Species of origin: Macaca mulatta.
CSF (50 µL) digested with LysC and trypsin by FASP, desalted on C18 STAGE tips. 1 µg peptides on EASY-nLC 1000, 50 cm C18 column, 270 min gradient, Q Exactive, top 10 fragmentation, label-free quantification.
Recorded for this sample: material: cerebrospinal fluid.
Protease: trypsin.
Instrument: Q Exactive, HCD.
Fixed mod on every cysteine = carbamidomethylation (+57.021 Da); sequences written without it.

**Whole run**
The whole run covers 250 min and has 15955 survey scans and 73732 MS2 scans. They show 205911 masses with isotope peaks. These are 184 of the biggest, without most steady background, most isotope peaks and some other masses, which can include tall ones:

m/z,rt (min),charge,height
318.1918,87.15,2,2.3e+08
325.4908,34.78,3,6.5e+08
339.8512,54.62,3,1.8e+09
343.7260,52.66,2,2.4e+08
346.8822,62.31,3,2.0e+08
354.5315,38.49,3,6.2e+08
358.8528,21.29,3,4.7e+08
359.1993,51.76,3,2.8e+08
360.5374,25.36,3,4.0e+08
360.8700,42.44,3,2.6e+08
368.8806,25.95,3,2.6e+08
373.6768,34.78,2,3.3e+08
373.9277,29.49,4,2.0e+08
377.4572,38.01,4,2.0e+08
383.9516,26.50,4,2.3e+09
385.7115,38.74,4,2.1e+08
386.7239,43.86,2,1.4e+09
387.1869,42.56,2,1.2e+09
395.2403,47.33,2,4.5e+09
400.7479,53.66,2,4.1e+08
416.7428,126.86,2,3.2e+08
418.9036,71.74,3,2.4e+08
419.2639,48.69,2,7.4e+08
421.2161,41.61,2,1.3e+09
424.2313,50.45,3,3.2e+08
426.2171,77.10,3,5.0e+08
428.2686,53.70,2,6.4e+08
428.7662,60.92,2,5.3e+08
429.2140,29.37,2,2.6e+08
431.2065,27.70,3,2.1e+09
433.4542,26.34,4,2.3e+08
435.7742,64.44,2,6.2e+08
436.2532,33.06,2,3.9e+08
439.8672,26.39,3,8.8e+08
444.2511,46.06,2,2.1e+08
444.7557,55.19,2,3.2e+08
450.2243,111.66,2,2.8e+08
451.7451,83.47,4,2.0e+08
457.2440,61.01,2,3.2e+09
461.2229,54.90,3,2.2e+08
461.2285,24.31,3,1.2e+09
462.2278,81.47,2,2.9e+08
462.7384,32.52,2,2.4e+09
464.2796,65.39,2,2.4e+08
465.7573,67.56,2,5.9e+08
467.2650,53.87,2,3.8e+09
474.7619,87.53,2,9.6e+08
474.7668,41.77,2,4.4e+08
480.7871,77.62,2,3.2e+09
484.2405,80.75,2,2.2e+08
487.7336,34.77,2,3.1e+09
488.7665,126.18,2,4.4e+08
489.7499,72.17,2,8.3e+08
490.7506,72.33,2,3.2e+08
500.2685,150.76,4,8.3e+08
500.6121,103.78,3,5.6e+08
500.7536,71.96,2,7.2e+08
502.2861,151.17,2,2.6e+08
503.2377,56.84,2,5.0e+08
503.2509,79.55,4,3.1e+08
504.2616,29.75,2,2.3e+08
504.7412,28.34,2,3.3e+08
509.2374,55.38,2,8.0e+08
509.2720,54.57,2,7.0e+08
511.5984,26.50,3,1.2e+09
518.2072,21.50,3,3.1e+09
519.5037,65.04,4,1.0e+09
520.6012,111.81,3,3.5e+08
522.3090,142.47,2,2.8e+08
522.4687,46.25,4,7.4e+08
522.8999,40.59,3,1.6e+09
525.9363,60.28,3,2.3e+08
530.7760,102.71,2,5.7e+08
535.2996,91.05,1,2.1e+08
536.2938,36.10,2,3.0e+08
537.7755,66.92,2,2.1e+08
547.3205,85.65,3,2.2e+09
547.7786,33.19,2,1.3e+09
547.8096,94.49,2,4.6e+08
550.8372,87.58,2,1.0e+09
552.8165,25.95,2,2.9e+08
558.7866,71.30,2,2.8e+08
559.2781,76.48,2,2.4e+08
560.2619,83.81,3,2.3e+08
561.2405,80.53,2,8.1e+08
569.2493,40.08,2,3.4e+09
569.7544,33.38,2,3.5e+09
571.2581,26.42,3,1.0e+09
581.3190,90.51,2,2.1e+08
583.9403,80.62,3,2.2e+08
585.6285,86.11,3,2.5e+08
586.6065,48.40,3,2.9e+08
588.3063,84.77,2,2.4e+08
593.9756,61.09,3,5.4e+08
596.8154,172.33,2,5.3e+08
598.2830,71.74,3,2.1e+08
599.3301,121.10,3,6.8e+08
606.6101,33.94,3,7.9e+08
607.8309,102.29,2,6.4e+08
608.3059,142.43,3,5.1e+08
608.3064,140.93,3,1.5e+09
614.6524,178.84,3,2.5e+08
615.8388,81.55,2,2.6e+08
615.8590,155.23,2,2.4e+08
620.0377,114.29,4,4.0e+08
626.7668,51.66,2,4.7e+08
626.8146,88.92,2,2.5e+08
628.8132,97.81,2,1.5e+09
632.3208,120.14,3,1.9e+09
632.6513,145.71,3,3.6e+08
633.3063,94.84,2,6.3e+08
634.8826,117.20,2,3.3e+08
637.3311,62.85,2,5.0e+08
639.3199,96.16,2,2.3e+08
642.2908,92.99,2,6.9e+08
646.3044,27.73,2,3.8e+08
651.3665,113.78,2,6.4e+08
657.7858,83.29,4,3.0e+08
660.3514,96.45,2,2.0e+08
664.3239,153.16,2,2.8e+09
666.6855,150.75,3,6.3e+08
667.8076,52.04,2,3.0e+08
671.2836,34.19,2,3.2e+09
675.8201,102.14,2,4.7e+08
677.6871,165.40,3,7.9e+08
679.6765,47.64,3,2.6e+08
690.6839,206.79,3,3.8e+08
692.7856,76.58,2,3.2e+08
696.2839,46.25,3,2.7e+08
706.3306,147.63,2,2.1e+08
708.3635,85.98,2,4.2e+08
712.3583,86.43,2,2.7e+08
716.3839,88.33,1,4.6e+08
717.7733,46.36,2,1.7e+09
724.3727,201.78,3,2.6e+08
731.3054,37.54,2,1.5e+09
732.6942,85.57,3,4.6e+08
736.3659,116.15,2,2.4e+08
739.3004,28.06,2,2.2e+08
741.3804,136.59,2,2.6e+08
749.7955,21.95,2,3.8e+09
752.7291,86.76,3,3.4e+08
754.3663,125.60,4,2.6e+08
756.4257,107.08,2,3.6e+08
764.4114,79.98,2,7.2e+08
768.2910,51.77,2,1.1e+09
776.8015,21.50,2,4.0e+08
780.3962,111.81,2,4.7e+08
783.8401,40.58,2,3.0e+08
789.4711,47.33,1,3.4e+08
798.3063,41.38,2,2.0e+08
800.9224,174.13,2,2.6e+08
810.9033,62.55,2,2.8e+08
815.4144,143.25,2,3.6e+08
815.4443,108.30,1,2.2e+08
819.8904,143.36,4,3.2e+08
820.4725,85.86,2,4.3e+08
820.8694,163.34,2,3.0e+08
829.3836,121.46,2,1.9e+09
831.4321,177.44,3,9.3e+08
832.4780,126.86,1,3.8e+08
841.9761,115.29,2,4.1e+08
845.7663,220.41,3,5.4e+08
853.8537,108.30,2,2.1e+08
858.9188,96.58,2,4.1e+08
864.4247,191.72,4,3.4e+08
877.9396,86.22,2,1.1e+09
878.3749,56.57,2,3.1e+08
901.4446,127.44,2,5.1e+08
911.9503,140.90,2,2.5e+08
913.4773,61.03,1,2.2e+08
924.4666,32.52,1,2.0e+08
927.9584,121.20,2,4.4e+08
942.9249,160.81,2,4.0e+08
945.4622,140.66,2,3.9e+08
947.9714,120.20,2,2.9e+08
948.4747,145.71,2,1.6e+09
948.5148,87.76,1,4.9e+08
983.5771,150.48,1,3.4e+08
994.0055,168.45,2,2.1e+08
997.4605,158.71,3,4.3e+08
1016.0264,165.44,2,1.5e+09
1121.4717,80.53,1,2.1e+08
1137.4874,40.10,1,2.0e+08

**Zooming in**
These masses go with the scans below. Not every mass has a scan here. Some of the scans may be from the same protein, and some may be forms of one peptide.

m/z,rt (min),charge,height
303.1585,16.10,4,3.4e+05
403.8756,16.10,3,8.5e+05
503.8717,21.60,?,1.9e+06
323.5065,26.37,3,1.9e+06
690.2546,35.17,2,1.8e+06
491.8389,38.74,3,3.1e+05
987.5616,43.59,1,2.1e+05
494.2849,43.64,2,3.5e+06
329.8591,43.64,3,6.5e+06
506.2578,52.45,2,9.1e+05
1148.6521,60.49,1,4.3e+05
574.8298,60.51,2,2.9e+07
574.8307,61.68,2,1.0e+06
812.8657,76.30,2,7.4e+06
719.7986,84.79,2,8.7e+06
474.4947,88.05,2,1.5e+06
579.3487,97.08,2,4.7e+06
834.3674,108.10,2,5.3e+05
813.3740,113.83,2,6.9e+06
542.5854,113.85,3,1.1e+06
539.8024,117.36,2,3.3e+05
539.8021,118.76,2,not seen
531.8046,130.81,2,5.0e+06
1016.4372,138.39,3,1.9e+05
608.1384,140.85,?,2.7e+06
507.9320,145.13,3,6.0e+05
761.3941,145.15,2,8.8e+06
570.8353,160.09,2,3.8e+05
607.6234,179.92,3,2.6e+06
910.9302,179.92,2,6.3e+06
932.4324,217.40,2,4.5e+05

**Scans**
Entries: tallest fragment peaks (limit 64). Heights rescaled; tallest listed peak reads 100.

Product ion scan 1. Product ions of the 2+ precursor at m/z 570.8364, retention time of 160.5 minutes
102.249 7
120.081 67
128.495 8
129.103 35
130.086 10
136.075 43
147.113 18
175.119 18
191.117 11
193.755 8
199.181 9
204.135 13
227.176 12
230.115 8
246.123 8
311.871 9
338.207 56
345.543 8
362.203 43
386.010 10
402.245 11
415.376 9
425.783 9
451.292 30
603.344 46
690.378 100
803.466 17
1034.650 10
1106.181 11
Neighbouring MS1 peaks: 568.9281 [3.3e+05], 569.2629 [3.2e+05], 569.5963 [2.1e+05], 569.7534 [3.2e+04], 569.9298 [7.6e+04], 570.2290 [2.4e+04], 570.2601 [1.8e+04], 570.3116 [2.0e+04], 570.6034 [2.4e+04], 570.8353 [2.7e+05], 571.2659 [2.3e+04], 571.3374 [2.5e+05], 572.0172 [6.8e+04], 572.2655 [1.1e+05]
Fragment ions:
129.10 y1-H2O
130.09 y1-NH3
147.11 y1
199.18 internal-LL-CO
204.14 y2
227.18 internal-LL
230.12 internal-SAA
338.21 b3
362.20 y4
451.29 b4
603.34 y7
690.38 y8
803.47 y9
Possible sequences:
1) (pyro)-QLLLSAAVSAGK (prob. 0.99)
From: Chitinase-3-like protein 1 (EGK_01783, A0A8J8YDZ9)

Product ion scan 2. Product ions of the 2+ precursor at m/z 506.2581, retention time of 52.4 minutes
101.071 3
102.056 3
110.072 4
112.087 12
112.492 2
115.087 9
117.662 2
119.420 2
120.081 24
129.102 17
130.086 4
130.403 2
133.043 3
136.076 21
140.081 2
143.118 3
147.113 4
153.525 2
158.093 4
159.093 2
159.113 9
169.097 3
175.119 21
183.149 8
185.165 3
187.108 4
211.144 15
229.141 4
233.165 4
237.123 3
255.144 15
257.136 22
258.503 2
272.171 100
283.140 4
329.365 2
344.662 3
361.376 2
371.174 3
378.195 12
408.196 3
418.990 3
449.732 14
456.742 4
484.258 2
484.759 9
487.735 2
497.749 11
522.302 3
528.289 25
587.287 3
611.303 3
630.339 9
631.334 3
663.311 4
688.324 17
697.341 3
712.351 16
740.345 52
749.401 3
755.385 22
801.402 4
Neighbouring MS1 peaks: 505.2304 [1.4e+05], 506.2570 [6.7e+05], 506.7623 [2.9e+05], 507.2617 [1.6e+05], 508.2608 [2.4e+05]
Fragment ions:
102.06 imm E
112.09 imm R-NH3
158.09 y1-NH3
159.09 imm W
169.10 internal-PA
175.12 y1
229.14 a2
255.14 y2-NH3
257.14 b2
272.17 y2
378.20 y6^2+
408.20 b4-NH3
497.75 p-NH3^2+
587.29 y4
611.30 b5
712.35 a6
740.35 b6
755.39 y6
Possible sequences:
1) (carb)-GRPAWEPR (prob. 0.80)
From: Chondroitin sulfate proteoglycan 5 (CSPG5, F7BKT3), if the peptide is right

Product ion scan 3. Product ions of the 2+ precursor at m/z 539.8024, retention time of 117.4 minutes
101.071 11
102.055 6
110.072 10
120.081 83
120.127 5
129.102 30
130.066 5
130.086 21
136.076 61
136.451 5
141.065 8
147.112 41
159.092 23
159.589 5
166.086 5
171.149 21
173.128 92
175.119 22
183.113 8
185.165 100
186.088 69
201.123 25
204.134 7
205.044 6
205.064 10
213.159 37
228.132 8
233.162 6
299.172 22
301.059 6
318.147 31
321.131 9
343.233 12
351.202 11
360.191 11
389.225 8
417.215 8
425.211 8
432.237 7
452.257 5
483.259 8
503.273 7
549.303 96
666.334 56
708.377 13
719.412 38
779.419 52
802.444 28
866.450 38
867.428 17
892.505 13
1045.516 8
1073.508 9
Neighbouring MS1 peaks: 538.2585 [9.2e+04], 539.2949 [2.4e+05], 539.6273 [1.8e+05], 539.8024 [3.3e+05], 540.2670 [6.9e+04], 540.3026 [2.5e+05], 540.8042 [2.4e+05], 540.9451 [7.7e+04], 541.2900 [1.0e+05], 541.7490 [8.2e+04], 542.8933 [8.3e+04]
Fragment ions:
120.08 imm F
129.10 y1-H2O
130.09 y1-NH3
147.11 y1
185.17 a2
204.13 y2
205.06 internal-M(ox)G
213.16 b2
318.15 internal-M(ox)GI
351.20 y3
360.19 b3
417.22 b4
425.21 y8-NH3^2+
483.26 y9^2+
549.30 y5
719.41 y7
802.44 y8-CH4SO
866.45 y8
Possible sequences:
1) LVM(ox)GIPTFGK (prob. 0.99)
From: Chitinase-3-like protein 1 (EGK_01783, A0A8J8YDZ9)

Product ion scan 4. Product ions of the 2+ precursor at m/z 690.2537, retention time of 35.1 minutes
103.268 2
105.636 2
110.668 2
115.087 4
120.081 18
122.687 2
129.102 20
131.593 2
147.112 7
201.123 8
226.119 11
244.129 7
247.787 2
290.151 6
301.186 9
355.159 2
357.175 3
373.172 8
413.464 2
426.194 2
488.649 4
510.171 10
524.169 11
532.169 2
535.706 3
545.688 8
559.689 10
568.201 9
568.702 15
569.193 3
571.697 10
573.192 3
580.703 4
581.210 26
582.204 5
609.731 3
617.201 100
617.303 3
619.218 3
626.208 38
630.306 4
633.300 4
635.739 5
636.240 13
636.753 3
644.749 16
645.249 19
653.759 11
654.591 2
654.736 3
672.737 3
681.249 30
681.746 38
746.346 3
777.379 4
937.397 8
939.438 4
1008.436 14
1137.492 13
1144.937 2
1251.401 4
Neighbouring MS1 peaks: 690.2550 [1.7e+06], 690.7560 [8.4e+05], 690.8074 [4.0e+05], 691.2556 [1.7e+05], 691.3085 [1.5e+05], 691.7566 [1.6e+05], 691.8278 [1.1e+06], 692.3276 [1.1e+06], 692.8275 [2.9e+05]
Fragment ions: none
Possible sequences: not identified

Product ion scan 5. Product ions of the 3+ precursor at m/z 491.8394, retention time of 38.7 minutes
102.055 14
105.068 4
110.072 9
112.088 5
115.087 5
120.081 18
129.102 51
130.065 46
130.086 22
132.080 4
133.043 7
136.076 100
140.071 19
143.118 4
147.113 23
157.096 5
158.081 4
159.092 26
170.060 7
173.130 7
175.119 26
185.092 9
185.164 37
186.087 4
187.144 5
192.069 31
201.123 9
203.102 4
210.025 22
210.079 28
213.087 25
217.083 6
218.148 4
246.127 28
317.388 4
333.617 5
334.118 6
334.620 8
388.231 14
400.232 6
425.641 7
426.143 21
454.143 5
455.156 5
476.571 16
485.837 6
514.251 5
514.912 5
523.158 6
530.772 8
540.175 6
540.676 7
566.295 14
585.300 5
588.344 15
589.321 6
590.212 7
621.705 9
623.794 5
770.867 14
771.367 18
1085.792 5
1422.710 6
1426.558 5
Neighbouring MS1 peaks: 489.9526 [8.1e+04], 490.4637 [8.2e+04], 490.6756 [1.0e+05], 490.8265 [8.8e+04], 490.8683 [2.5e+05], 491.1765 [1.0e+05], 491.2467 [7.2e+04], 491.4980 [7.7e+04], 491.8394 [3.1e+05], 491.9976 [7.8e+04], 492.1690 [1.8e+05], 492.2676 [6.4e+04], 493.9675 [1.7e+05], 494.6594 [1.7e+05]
Fragment ions: none
Possible sequences: unassigned

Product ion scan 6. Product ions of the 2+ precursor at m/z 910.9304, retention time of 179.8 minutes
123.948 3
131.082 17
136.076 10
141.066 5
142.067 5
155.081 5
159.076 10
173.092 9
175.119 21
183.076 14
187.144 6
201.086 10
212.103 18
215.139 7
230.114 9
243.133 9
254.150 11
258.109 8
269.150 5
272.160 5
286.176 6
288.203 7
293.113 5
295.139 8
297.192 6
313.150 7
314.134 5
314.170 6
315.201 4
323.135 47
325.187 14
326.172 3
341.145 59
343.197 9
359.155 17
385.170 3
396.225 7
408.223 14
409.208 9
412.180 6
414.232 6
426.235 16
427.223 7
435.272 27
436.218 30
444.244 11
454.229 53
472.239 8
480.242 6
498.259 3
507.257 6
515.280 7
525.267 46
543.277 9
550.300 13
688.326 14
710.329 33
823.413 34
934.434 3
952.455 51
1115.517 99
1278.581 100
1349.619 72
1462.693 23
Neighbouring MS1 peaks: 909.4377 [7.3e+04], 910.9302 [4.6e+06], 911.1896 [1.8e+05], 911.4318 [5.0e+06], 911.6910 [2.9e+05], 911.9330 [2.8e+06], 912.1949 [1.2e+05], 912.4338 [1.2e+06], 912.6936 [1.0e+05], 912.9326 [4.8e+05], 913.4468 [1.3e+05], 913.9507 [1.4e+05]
Fragment ions:
131.08 internal-GT-CO
136.08 imm Y
141.07 internal-GT-H2O
159.08 internal-GT
173.09 a2
175.12 y1
183.08 b2-H2O
187.14 internal-TL-CO
201.09 b2
215.14 internal-TL
230.11 a3
243.13 internal-EI
254.15 internal-GTL-H2O
258.11 b3
272.16 internal-GTL
286.18 internal-TLA
288.20 y2
293.11 internal-YE
341.15 b4-H2O
343.20 internal-AGTL
359.16 b4
435.27 y3
444.24 a5
454.23 b5-H2O
472.24 b5
515.28 a6
525.27 b6-H2O
543.28 b6
550.30 y4
688.33 b7-H2O
710.33 y5
823.41 y6
952.46 y7
1115.52 y8
1278.58 y9
1349.62 y10
1462.69 y11
Possible sequences:
1) EAGTLAYYEICDFLR (prob. 0.99)
From: Chitinase-3-like protein 1 (EGK_01783, A0A8J8YDZ9)

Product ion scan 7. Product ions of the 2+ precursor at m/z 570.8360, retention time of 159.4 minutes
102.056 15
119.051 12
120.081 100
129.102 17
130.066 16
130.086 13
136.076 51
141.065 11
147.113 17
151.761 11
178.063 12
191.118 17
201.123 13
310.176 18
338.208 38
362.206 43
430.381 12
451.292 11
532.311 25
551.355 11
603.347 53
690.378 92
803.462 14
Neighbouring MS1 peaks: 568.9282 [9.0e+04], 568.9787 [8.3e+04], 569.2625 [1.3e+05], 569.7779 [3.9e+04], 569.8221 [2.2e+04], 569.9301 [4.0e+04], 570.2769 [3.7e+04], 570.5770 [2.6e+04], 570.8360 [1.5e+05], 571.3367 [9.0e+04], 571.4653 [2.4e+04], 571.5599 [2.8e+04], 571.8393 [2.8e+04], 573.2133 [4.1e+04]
The same precursor as scan 1. Recurring here: that scan's b3, b4, y1, y4, y7, y8 and y9.
Fragment ions:
129.10 y1-H2O
130.09 y1-NH3
147.11 y1
201.12 internal-LS
338.21 b3
362.21 y4
451.29 b4
532.31 y6
603.35 y7
690.38 y8
803.46 y9
Possible sequences:
1) (pyro)-QLLLSAAVSAGK (prob. 0.99)
From: Chitinase-3-like protein 1 (EGK_01783, A0A8J8YDZ9)

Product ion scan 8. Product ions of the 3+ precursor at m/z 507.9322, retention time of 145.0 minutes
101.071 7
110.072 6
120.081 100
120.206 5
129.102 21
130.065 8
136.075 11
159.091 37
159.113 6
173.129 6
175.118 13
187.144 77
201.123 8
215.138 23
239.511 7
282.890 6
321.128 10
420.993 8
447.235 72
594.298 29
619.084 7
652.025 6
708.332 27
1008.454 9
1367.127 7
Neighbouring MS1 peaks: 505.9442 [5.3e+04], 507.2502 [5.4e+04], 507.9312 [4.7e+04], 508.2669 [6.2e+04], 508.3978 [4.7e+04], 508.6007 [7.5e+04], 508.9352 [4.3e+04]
Fragment ions:
101.07 imm Q
120.08 imm F
159.09 imm W
173.13 internal-LS-CO
175.12 y1
187.14 a2
201.12 internal-LS
215.14 b2
447.24 y4
594.30 y5
708.33 y6
1008.45 y9
Possible sequences:
1) TLLSVGGWNFGSQR (prob. 0.90)
From: Chitinase-3-like protein 1 (EGK_01783, A0A8J8YDZ9)

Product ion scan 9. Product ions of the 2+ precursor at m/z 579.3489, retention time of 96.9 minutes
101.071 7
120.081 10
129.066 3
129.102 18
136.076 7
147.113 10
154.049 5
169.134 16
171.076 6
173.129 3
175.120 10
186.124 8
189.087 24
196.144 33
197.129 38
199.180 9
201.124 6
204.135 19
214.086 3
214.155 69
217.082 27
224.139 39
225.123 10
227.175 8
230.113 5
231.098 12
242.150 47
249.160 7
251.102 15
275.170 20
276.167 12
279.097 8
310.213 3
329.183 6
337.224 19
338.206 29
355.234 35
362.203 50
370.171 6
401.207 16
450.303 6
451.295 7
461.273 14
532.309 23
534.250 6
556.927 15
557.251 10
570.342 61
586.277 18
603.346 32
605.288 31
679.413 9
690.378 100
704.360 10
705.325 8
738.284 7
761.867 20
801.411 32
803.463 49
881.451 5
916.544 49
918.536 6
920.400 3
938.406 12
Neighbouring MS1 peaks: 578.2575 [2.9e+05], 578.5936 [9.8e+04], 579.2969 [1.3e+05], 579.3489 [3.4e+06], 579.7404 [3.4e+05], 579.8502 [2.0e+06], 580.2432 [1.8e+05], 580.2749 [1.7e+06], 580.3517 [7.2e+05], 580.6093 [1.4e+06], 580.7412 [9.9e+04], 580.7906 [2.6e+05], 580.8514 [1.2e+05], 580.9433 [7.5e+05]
Compared with scan 1, the neutral mass is about 17.02 Da heavier. Recurring here: scan 1's y1, y2, y4, y7, y8 and y9. Shifted by that mass: that scan's b3 to 355.23.
Fragment ions:
101.07 a1
129.07 internal-AG
129.10 y1-H2O
147.11 y1
173.13 internal-LS-CO
186.12 y2-H2O
199.18 internal-LL-CO
201.12 internal-LS
204.14 y2
214.16 a2
224.14 b2-H2O
225.12 b2-NH3
227.18 internal-LL
230.11 internal-SAA
242.15 b2
275.17 y3
329.18 internal-SAAV
337.22 b3-H2O
338.21 b3-NH3
355.23 b3
362.20 y4
450.30 b4-H2O
451.30 b4-NH3
461.27 y5
532.31 y6
570.34 p-H2O^2+
603.35 y7
679.41 b7-H2O
690.38 y8
803.46 y9
916.54 y10
Possible sequences:
1) QLLLSAAVSAGK (prob. 0.99)
From: Chitinase-3-like protein 1 (EGK_01783, A0A8J8YDZ9)

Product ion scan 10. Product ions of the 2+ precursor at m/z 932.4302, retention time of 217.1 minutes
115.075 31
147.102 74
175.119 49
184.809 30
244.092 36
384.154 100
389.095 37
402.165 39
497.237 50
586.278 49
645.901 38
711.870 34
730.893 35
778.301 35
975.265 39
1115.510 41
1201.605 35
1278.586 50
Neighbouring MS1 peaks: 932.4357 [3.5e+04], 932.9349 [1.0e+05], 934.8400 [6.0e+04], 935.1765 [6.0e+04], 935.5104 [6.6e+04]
Fragment ions:
175.12 y1
244.09 b2
384.15 b4-H2O
402.17 b4
497.24 b5-H2O
586.28 b6
1115.51 y8
1278.59 y9
Possible sequences:
1) (carb)-EAGTLAYYEICDFLR (prob. 0.40)
From: Chitinase-3-like protein 1 (EGK_01783, A0A8J8YDZ9), if the peptide is right

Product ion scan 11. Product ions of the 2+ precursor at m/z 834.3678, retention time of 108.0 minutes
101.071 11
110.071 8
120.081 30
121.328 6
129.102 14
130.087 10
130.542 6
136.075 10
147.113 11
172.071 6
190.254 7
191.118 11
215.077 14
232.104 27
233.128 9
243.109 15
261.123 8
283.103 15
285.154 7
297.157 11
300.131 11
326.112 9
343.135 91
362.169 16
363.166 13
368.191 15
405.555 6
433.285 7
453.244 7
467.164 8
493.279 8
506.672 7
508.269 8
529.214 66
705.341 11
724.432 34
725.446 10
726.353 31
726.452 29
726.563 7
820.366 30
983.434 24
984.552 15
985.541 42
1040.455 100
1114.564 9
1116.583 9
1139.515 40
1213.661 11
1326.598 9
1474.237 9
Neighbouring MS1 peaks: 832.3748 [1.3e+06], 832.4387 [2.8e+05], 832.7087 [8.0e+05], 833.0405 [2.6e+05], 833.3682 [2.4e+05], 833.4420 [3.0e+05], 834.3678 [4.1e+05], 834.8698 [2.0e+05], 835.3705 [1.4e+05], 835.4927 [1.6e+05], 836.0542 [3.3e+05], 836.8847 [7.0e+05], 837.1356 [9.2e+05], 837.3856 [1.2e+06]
Fragment ions:
101.07 imm Q
129.10 y1-H2O
130.09 y1-NH3
136.08 imm Y
147.11 y1
215.08 b2
243.11 internal-NQ
326.11 b3-NH3
343.14 b3
529.21 b4
705.34 y6
820.37 y7
983.43 y8
1040.46 y9
1139.52 y10
Possible sequences:
1) (carb)-GNQWVGYDDQESVK (prob. 0.85)
From: Chitinase-3-like protein 1 (EGK_01783, A0A8J8YDZ9)

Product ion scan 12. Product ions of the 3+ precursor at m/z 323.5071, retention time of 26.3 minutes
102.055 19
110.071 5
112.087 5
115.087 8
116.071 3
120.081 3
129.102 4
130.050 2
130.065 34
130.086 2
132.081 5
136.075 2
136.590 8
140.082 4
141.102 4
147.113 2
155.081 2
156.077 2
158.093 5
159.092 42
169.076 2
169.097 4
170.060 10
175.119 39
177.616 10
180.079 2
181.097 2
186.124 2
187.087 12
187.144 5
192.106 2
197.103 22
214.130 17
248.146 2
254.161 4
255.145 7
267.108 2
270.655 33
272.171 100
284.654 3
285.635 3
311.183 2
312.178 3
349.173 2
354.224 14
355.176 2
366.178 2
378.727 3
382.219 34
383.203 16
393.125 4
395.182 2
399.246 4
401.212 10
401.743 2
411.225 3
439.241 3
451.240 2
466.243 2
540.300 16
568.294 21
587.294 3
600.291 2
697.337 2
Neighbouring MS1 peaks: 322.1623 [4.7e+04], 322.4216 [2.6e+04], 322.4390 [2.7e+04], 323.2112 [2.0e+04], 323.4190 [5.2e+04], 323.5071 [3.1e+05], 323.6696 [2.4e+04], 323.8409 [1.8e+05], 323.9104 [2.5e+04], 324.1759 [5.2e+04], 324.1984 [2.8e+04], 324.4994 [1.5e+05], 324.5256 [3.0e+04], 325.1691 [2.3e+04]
Fragment ions:
102.06 imm E
112.09 imm R-NH3
136.59 y2^2+
141.10 internal-PA-CO
158.09 y1-NH3
159.09 imm W
169.10 internal-PA
175.12 y1
192.11 y3-H2O^2+
197.10 b2-NH3
214.13 b2
254.16 y2-H2O
255.15 y2-NH3
272.17 y2
284.65 b5^2+
285.64 y4-NH3^2+
311.18 b3
349.17 b6^2+
354.22 a4
355.18 internal-PAW
382.22 b4
383.20 y3-H2O
401.21 y3
540.30 a5
568.29 b5
587.29 y4
697.34 b6
Possible sequences:
1) GRPAWEPR (prob. 0.99)
From: Chondroitin sulfate proteoglycan 5 (CSPG5, F7BKT3)

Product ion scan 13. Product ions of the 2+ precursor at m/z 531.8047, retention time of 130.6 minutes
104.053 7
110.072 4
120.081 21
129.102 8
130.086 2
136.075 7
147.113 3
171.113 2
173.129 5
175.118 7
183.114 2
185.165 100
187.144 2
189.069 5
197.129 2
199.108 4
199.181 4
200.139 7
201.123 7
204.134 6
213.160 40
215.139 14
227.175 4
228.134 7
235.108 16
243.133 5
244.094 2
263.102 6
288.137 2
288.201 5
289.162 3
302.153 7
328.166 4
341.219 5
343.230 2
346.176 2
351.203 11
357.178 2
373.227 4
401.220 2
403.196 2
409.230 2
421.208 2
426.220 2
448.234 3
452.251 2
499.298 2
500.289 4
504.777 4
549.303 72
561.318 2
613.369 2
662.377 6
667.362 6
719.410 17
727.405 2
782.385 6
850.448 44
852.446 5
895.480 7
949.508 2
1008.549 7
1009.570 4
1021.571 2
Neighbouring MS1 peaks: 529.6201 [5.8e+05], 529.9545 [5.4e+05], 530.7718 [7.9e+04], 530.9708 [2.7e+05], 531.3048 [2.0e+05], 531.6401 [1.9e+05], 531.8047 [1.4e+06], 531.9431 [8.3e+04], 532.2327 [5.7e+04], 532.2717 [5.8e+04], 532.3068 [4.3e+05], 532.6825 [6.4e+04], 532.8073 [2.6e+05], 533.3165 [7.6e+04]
Compared with scan 3, the neutral mass is about 16.00 Da lighter. Recurring here: that scan's b2, y1, y2, y3, y5 and y7. Shifted by that mass: that scan's b4 to 401.22, y8 to 850.45.
Fragment ions:
104.05 imm M
120.08 imm F
129.10 y1-H2O
130.09 y1-NH3
147.11 y1
171.11 internal-GI
185.17 a2
189.07 internal-MG
199.11 internal-PT
204.13 y2
213.16 b2
288.14 internal-VMG
302.15 internal-MGI
328.17 internal-PTF-H2O
346.18 internal-PTF
351.20 y3
373.23 a4
401.22 b4
403.20 internal-PTFG
452.25 y4
549.30 y5
662.38 y6
719.41 y7
850.45 y8
949.51 y9
Possible sequences:
1) LVMGIPTFGK (prob. 0.99)
From: Chitinase-3-like protein 1 (EGK_01783, A0A8J8YDZ9)

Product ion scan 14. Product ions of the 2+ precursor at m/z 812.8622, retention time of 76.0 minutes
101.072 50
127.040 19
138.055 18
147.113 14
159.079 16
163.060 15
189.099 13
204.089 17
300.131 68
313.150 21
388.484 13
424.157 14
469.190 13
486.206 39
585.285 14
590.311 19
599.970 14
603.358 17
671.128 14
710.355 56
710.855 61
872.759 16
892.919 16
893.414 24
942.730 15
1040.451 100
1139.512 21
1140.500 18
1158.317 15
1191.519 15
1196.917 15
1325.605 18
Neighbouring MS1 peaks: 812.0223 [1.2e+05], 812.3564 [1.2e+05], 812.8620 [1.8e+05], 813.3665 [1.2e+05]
Compared with scan 11, the neutral mass is about 43.01 Da lighter. The peaks in common include scan 11's y1, y9 and y10. Shifted by that mass: that scan's b3 to 300.13, b4 to 486.21.
Fragment ions:
101.07 imm Q
147.11 y1
300.13 b3
469.19 b4-NH3
486.21 b4
585.29 b5
590.31 y5
1040.45 y9
1139.51 y10
1325.61 y11
Possible sequences:
1) GNQWVGYDDQESVK (prob. 0.90)
From: Chitinase-3-like protein 1 (EGK_01783, A0A8J8YDZ9)

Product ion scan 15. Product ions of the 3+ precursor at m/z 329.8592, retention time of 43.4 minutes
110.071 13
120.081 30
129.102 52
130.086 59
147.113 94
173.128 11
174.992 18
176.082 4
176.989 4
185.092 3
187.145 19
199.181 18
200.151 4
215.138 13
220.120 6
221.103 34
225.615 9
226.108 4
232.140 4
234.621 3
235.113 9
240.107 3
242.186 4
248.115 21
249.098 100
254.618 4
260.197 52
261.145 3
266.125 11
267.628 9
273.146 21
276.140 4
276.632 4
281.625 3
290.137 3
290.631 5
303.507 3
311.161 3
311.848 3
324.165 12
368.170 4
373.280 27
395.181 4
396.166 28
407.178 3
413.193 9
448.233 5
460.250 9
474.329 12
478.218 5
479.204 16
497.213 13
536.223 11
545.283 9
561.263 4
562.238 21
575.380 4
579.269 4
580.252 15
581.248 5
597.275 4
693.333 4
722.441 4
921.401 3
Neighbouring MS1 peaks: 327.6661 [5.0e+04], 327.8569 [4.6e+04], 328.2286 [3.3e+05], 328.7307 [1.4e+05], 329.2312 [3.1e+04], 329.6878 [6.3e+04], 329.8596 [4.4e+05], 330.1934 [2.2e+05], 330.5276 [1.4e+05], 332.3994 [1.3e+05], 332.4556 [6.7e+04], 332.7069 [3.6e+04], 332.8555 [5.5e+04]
Fragment ions:
110.07 imm H
120.08 imm F
129.10 y1-H2O
130.09 y1-NH3
147.11 y1
187.15 y3^2+
215.14 internal-TL
242.19 y2-H2O
248.12 b2-H2O
249.10 b2-NH3
260.20 y2
266.13 b2
373.28 y3
395.18 b3-H2O
396.17 b3-NH3
413.19 b3
474.33 y4
497.21 b4-NH3
575.38 y5
597.28 b5-H2O
722.44 y6
Possible sequences:
1) QHFTTLIK (prob. 0.99)
From: Chitinase-3-like protein 1 (EGK_01783, A0A8J8YDZ9)

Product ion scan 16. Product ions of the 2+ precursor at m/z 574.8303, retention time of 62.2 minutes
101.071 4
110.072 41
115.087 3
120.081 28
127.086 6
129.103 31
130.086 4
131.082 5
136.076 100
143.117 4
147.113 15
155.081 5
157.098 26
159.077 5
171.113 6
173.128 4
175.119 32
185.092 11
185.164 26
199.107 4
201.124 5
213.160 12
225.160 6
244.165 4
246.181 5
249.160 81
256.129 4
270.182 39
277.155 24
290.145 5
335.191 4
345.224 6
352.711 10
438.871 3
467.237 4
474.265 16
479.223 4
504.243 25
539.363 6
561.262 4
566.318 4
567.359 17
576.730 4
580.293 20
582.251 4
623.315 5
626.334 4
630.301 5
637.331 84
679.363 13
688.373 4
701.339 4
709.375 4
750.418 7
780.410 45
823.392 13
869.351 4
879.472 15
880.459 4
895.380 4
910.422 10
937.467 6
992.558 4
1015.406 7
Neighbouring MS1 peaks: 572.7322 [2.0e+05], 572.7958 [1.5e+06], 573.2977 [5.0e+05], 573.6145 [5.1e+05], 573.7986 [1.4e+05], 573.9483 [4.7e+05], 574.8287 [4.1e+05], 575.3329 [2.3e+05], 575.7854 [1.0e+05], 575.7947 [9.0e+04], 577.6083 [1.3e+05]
Fragment ions:
129.10 a2
130.09 y1-NH3
147.11 y1
157.10 b2
270.18 b3
335.19 y3
566.32 p-NH3^2+
580.29 y6
679.36 y7
780.41 y8
879.47 y9
992.56 y10
Possible sequences:
1) GVLVTVSSASTK (prob. 0.99)
From: Anti-quaternary epitope monoclonal antibody heavy chain (F1D883)

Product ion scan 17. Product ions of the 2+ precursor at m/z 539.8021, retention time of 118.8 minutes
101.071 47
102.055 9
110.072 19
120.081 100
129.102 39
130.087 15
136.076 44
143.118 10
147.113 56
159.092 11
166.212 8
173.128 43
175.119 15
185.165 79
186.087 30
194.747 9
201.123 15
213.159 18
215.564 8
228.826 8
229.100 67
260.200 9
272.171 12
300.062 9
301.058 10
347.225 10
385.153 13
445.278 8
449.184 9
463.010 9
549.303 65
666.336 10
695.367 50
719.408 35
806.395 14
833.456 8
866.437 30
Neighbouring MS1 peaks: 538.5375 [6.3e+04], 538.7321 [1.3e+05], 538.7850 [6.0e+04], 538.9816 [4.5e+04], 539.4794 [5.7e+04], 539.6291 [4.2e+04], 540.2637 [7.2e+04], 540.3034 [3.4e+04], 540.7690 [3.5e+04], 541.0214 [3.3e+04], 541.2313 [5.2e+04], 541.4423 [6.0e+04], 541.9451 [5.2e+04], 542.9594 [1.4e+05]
The same precursor as scan 3. Recurring here: scan 3's b2, y1, y5, y7 and y8.
Fragment ions:
120.08 imm F
129.10 y1-H2O
130.09 y1-NH3
147.11 y1
185.17 a2
213.16 b2
549.30 y5
719.41 y7
866.44 y8
Possible sequences:
1) LVM(ox)GIPTFGK (prob. 0.90)
From: Chitinase-3-like protein 1 (EGK_01783, A0A8J8YDZ9)

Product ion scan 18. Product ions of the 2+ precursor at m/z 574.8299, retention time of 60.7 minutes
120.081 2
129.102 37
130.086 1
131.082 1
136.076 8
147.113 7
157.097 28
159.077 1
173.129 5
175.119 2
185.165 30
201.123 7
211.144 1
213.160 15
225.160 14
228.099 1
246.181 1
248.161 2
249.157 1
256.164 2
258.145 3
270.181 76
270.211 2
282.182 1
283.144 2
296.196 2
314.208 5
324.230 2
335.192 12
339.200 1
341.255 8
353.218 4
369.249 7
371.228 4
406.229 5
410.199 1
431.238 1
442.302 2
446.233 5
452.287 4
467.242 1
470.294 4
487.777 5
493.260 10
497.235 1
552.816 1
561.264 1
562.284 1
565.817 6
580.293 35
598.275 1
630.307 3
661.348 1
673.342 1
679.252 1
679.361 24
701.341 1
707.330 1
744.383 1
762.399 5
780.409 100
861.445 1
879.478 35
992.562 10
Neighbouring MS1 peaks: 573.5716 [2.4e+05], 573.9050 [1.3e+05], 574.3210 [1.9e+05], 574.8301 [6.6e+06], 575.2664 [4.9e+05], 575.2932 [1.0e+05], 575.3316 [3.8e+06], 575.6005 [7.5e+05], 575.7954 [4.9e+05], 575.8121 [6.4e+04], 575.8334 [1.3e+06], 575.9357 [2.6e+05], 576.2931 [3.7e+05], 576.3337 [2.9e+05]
Same precursor as scan 16. The peaks in common include that scan's b3, y1, y3, y6, y7, y8, y9 and y10.
Fragment ions:
129.10 a2
130.09 y1-NH3
131.08 internal-SA-CO
147.11 y1
157.10 b2
159.08 internal-SA
173.13 internal-VT-CO
185.17 internal-VL-CO
201.12 internal-VT
213.16 internal-VL
248.16 y2
270.18 b3
296.20 internal-LVT-H2O
314.21 internal-LVT
335.19 y3
341.26 a4
369.25 b4
406.23 y4
431.24 y9-H2O^2+
442.30 a5
452.29 b5-H2O
470.29 b5
487.78 y10-H2O^2+
493.26 y5
562.28 y6-H2O
580.29 y6
661.35 y7-H2O
679.36 y7
762.40 y8-H2O
780.41 y8
879.48 y9
992.56 y10
Possible sequences:
1) GVLVTVSSASTK (prob. 0.99)
From: Anti-quaternary epitope monoclonal antibody heavy chain (F1D883)

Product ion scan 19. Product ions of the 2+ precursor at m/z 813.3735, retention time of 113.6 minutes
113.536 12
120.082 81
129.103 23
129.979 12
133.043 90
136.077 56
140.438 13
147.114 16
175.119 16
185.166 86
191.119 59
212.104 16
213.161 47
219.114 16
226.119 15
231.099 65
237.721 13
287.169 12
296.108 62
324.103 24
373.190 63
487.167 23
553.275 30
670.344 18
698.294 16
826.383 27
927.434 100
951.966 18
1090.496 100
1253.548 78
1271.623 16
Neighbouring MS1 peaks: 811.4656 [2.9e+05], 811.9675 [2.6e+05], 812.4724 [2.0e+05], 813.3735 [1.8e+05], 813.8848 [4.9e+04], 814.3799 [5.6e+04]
Fragment ions:
133.04 imm C(cam)
136.08 imm Y
175.12 y1
185.17 a2
213.16 b2
296.11 internal-CY-CO
324.10 internal-CY
373.19 b3
487.17 internal-CYY
553.28 y4
698.29 y10-H2O^2+
826.38 y6
927.43 y7
1090.50 y8
1253.55 y9
Possible sequences:
1) LVCYYTSWSQYR (prob. 0.99)
From: Chitinase-3-like protein 1 (EGK_01783, A0A8J8YDZ9)

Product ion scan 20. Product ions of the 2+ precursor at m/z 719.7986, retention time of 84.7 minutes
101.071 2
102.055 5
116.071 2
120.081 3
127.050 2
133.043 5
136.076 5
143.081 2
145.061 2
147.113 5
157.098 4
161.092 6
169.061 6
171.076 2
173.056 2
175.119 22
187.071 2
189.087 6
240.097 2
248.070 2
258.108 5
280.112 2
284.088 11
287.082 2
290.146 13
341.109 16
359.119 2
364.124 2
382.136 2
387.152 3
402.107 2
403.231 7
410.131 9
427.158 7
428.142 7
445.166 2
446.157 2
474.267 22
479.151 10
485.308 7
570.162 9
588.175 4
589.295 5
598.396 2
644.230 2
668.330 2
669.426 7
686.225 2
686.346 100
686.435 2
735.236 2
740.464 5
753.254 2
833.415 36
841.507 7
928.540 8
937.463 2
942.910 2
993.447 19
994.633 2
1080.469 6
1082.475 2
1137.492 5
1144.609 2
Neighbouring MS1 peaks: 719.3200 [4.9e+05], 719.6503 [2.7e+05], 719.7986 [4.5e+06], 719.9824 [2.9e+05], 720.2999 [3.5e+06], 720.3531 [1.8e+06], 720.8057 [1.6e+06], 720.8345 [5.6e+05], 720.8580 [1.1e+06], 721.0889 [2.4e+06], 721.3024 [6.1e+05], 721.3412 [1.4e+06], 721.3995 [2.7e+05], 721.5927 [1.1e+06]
Fragment ions:
102.06 a1
120.08 imm F
127.05 internal-GS-H2O
133.04 imm C(cam)
145.06 internal-GS
169.06 b2-H2O
173.06 internal-GD
175.12 y1
187.07 b2
248.07 internal-SC
284.09 b3-H2O
290.15 y2
341.11 b4-H2O
359.12 b4
403.23 y3
428.14 b5-H2O
446.16 b5
474.27 y4
588.18 b6-H2O
589.30 y5
668.33 y6-H2O
686.35 y6
735.24 b7-H2O
753.25 b7
833.42 y7
993.45 y8
1080.47 y9
1137.49 y10
Possible sequences:
1) EGDGSCFPDAIDR (prob. 0.99)
From: Chitinase-3-like protein 1 (EGK_01783, A0A8J8YDZ9)

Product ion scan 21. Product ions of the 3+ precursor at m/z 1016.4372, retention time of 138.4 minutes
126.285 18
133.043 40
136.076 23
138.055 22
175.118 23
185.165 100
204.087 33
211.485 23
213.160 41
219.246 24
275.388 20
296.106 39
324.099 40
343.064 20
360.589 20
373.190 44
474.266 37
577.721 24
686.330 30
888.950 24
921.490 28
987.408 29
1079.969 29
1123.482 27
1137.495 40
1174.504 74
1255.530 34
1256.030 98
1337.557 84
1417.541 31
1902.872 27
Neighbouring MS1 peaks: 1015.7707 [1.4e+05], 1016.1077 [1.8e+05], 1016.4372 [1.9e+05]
Fragment ions:
133.04 imm C(cam)
136.08 imm Y
175.12 y1
185.17 a2
213.16 b2
296.11 internal-CY-CO
324.10 internal-CY
373.19 b3
474.27 y4
987.41 y17^2+
1137.50 y10
1174.50 y20^2+
1256.03 y21^2+
1337.56 y22^2+
Possible sequences:
1) LVCYYTSWSQ(deam)YREGDGSCFPDAIDR at M+1 (prob. 0.90)
From: Chitinase-3-like protein 1 (EGK_01783, A0A8J8YDZ9)

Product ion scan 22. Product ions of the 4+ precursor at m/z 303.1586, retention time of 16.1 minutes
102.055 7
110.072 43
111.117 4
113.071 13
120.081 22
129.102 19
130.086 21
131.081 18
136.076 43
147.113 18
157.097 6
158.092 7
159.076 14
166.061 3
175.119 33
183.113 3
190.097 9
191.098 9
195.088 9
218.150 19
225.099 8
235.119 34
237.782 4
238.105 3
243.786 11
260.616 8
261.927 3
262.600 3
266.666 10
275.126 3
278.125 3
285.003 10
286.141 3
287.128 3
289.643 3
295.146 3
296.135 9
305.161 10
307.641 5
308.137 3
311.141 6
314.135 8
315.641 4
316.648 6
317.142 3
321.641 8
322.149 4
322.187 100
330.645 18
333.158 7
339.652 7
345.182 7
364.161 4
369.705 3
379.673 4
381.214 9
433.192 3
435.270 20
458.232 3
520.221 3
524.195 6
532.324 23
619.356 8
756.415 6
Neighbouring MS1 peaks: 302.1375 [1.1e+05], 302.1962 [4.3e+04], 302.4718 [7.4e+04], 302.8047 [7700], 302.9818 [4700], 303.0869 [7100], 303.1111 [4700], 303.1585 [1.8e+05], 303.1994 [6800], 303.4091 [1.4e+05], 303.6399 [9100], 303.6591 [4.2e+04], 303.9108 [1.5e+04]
Fragment ions:
110.07 imm H
120.08 imm F
131.08 a2
158.09 y1-NH3
159.08 b2
175.12 y1
195.09 internal-GH
225.10 internal-HS
266.67 y4^2+
275.13 internal-HH
287.13 b6-H2O^2+
296.14 b6^2+
305.16 y2-NH3
317.14 b4
322.15 internal-HSP
322.19 y2
330.65 b7-H2O^2+
339.65 b7^2+
369.71 y6-H2O^2+
433.19 internal-TGHH
435.27 y3
532.32 y4
619.36 y5
756.42 y6
Possible sequences:
1) GTTGHHSPLFR (prob. 0.99)
From: Chitinase-3-like protein 1 (EGK_01783, A0A8J8YDZ9)

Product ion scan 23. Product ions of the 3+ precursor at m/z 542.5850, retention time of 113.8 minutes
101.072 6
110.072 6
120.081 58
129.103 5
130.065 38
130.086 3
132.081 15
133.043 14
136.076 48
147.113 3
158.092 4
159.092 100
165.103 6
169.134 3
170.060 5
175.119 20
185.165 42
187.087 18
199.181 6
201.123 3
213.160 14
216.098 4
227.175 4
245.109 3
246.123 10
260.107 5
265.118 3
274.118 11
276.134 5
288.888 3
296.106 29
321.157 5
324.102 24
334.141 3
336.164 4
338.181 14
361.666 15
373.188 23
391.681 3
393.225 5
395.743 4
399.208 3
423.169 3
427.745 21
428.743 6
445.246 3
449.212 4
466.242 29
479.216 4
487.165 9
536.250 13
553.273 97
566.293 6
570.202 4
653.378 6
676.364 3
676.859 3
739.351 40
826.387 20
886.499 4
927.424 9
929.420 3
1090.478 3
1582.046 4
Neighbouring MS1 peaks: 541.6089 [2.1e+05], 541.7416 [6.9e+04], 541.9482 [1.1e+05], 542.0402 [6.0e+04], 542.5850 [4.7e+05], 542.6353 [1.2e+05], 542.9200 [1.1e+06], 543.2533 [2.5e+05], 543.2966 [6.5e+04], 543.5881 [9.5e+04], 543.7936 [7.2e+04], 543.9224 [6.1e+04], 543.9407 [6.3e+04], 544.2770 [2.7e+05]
The same neutral mass as scan 19, at another charge and at about the same time. Shared peaks include scan 19's b2, b3, y1, y4, y6, y7 and y8.
Fragment ions:
101.07 imm Q
133.04 imm C(cam)
136.08 imm Y
158.09 y1-NH3
159.09 imm W
175.12 y1
185.17 a2
213.16 b2
216.10 internal-SQ
246.12 internal-SW-CO
260.11 internal-VC
265.12 internal-YT
274.12 internal-SW
296.11 internal-CY-CO
321.16 y2-NH3
324.10 internal-CY
338.18 y2
361.67 y5-NH3^2+
373.19 b3
423.17 internal-VCY
449.21 y3-NH3
466.24 y3
487.17 internal-CYY
536.25 b4
553.27 y4
739.35 y5
826.39 y6
927.42 y7
1090.48 y8
Possible sequences:
1) LVCYYTSWSQYR (prob. 0.99)
From: Chitinase-3-like protein 1 (EGK_01783, A0A8J8YDZ9)

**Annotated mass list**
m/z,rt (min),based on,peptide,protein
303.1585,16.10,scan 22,GTTGHHSPLFR,Chitinase-3-like protein 1 (A0A8J8YDZ9)
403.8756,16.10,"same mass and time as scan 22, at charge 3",GTTGHHSPLFR,Chitinase-3-like protein 1 (A0A8J8YDZ9)
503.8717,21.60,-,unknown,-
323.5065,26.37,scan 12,GRPAWEPR,CSPG5
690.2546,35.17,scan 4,unknown,-
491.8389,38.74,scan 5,unknown,-
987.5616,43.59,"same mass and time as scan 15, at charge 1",QHFTTLIK,Chitinase-3-like protein 1 (A0A8J8YDZ9)
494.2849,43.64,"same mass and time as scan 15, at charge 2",QHFTTLIK,Chitinase-3-like protein 1 (A0A8J8YDZ9)
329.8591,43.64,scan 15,QHFTTLIK,Chitinase-3-like protein 1 (A0A8J8YDZ9)
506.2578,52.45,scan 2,(carb)-GRPAWEPR (uncertain),"CSPG5, if the peptide is right"
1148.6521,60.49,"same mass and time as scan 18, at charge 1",GVLVTVSSASTK,Anti-quaternary epitope monoclonal antibody heavy chain (F1D883)
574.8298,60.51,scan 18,GVLVTVSSASTK,Anti-quaternary epitope monoclonal antibody heavy chain (F1D883)
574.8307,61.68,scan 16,GVLVTVSSASTK,Anti-quaternary epitope monoclonal antibody heavy chain (F1D883)
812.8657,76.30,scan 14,GNQWVGYDDQESVK,Chitinase-3-like protein 1 (A0A8J8YDZ9)
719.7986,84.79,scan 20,EGDGSCFPDAIDR,Chitinase-3-like protein 1 (A0A8J8YDZ9)
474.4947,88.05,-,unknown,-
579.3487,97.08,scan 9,QLLLSAAVSAGK,Chitinase-3-like protein 1 (A0A8J8YDZ9)
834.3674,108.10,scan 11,(carb)-GNQWVGYDDQESVK,Chitinase-3-like protein 1 (A0A8J8YDZ9)
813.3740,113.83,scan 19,LVCYYTSWSQYR,Chitinase-3-like protein 1 (A0A8J8YDZ9)
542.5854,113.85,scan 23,LVCYYTSWSQYR,Chitinase-3-like protein 1 (A0A8J8YDZ9)
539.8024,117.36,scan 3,LVM(ox)GIPTFGK,Chitinase-3-like protein 1 (A0A8J8YDZ9)
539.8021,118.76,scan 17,LVM(ox)GIPTFGK,Chitinase-3-like protein 1 (A0A8J8YDZ9)
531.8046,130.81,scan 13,LVMGIPTFGK,Chitinase-3-like protein 1 (A0A8J8YDZ9)
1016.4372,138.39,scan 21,LVCYYTSWSQ(deam)YREGDGSCFPDAIDR at M+1,Chitinase-3-like protein 1 (A0A8J8YDZ9)
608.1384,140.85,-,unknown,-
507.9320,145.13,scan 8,TLLSVGGWNFGSQR,Chitinase-3-like protein 1 (A0A8J8YDZ9)
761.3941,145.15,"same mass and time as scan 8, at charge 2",TLLSVGGWNFGSQR,Chitinase-3-like protein 1 (A0A8J8YDZ9)
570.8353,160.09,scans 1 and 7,(pyro)-QLLLSAAVSAGK,Chitinase-3-like protein 1 (A0A8J8YDZ9)
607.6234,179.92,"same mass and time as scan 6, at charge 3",EAGTLAYYEICDFLR,Chitinase-3-like protein 1 (A0A8J8YDZ9)
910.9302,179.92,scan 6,EAGTLAYYEICDFLR,Chitinase-3-like protein 1 (A0A8J8YDZ9)
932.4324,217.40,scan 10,(carb)-EAGTLAYYEICDFLR (only a guess),"Chitinase-3-like protein 1 (A0A8J8YDZ9), if the peptide is right"

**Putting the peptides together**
- Scans 1, 3, 6, 7, 8, 9, 11, 13, 14, 15, 17, 19, 20, 21, 22 and 23: 10 peptides of Chitinase-3-like protein 1 (EGK_01783, A0A8J8YDZ9). These scans cover residues 24-48, 92-105, 148-155, 171-182, 214-224, 254-263, 290-304 and 322-335 of its 383 residues. Scan 10 may belong here too.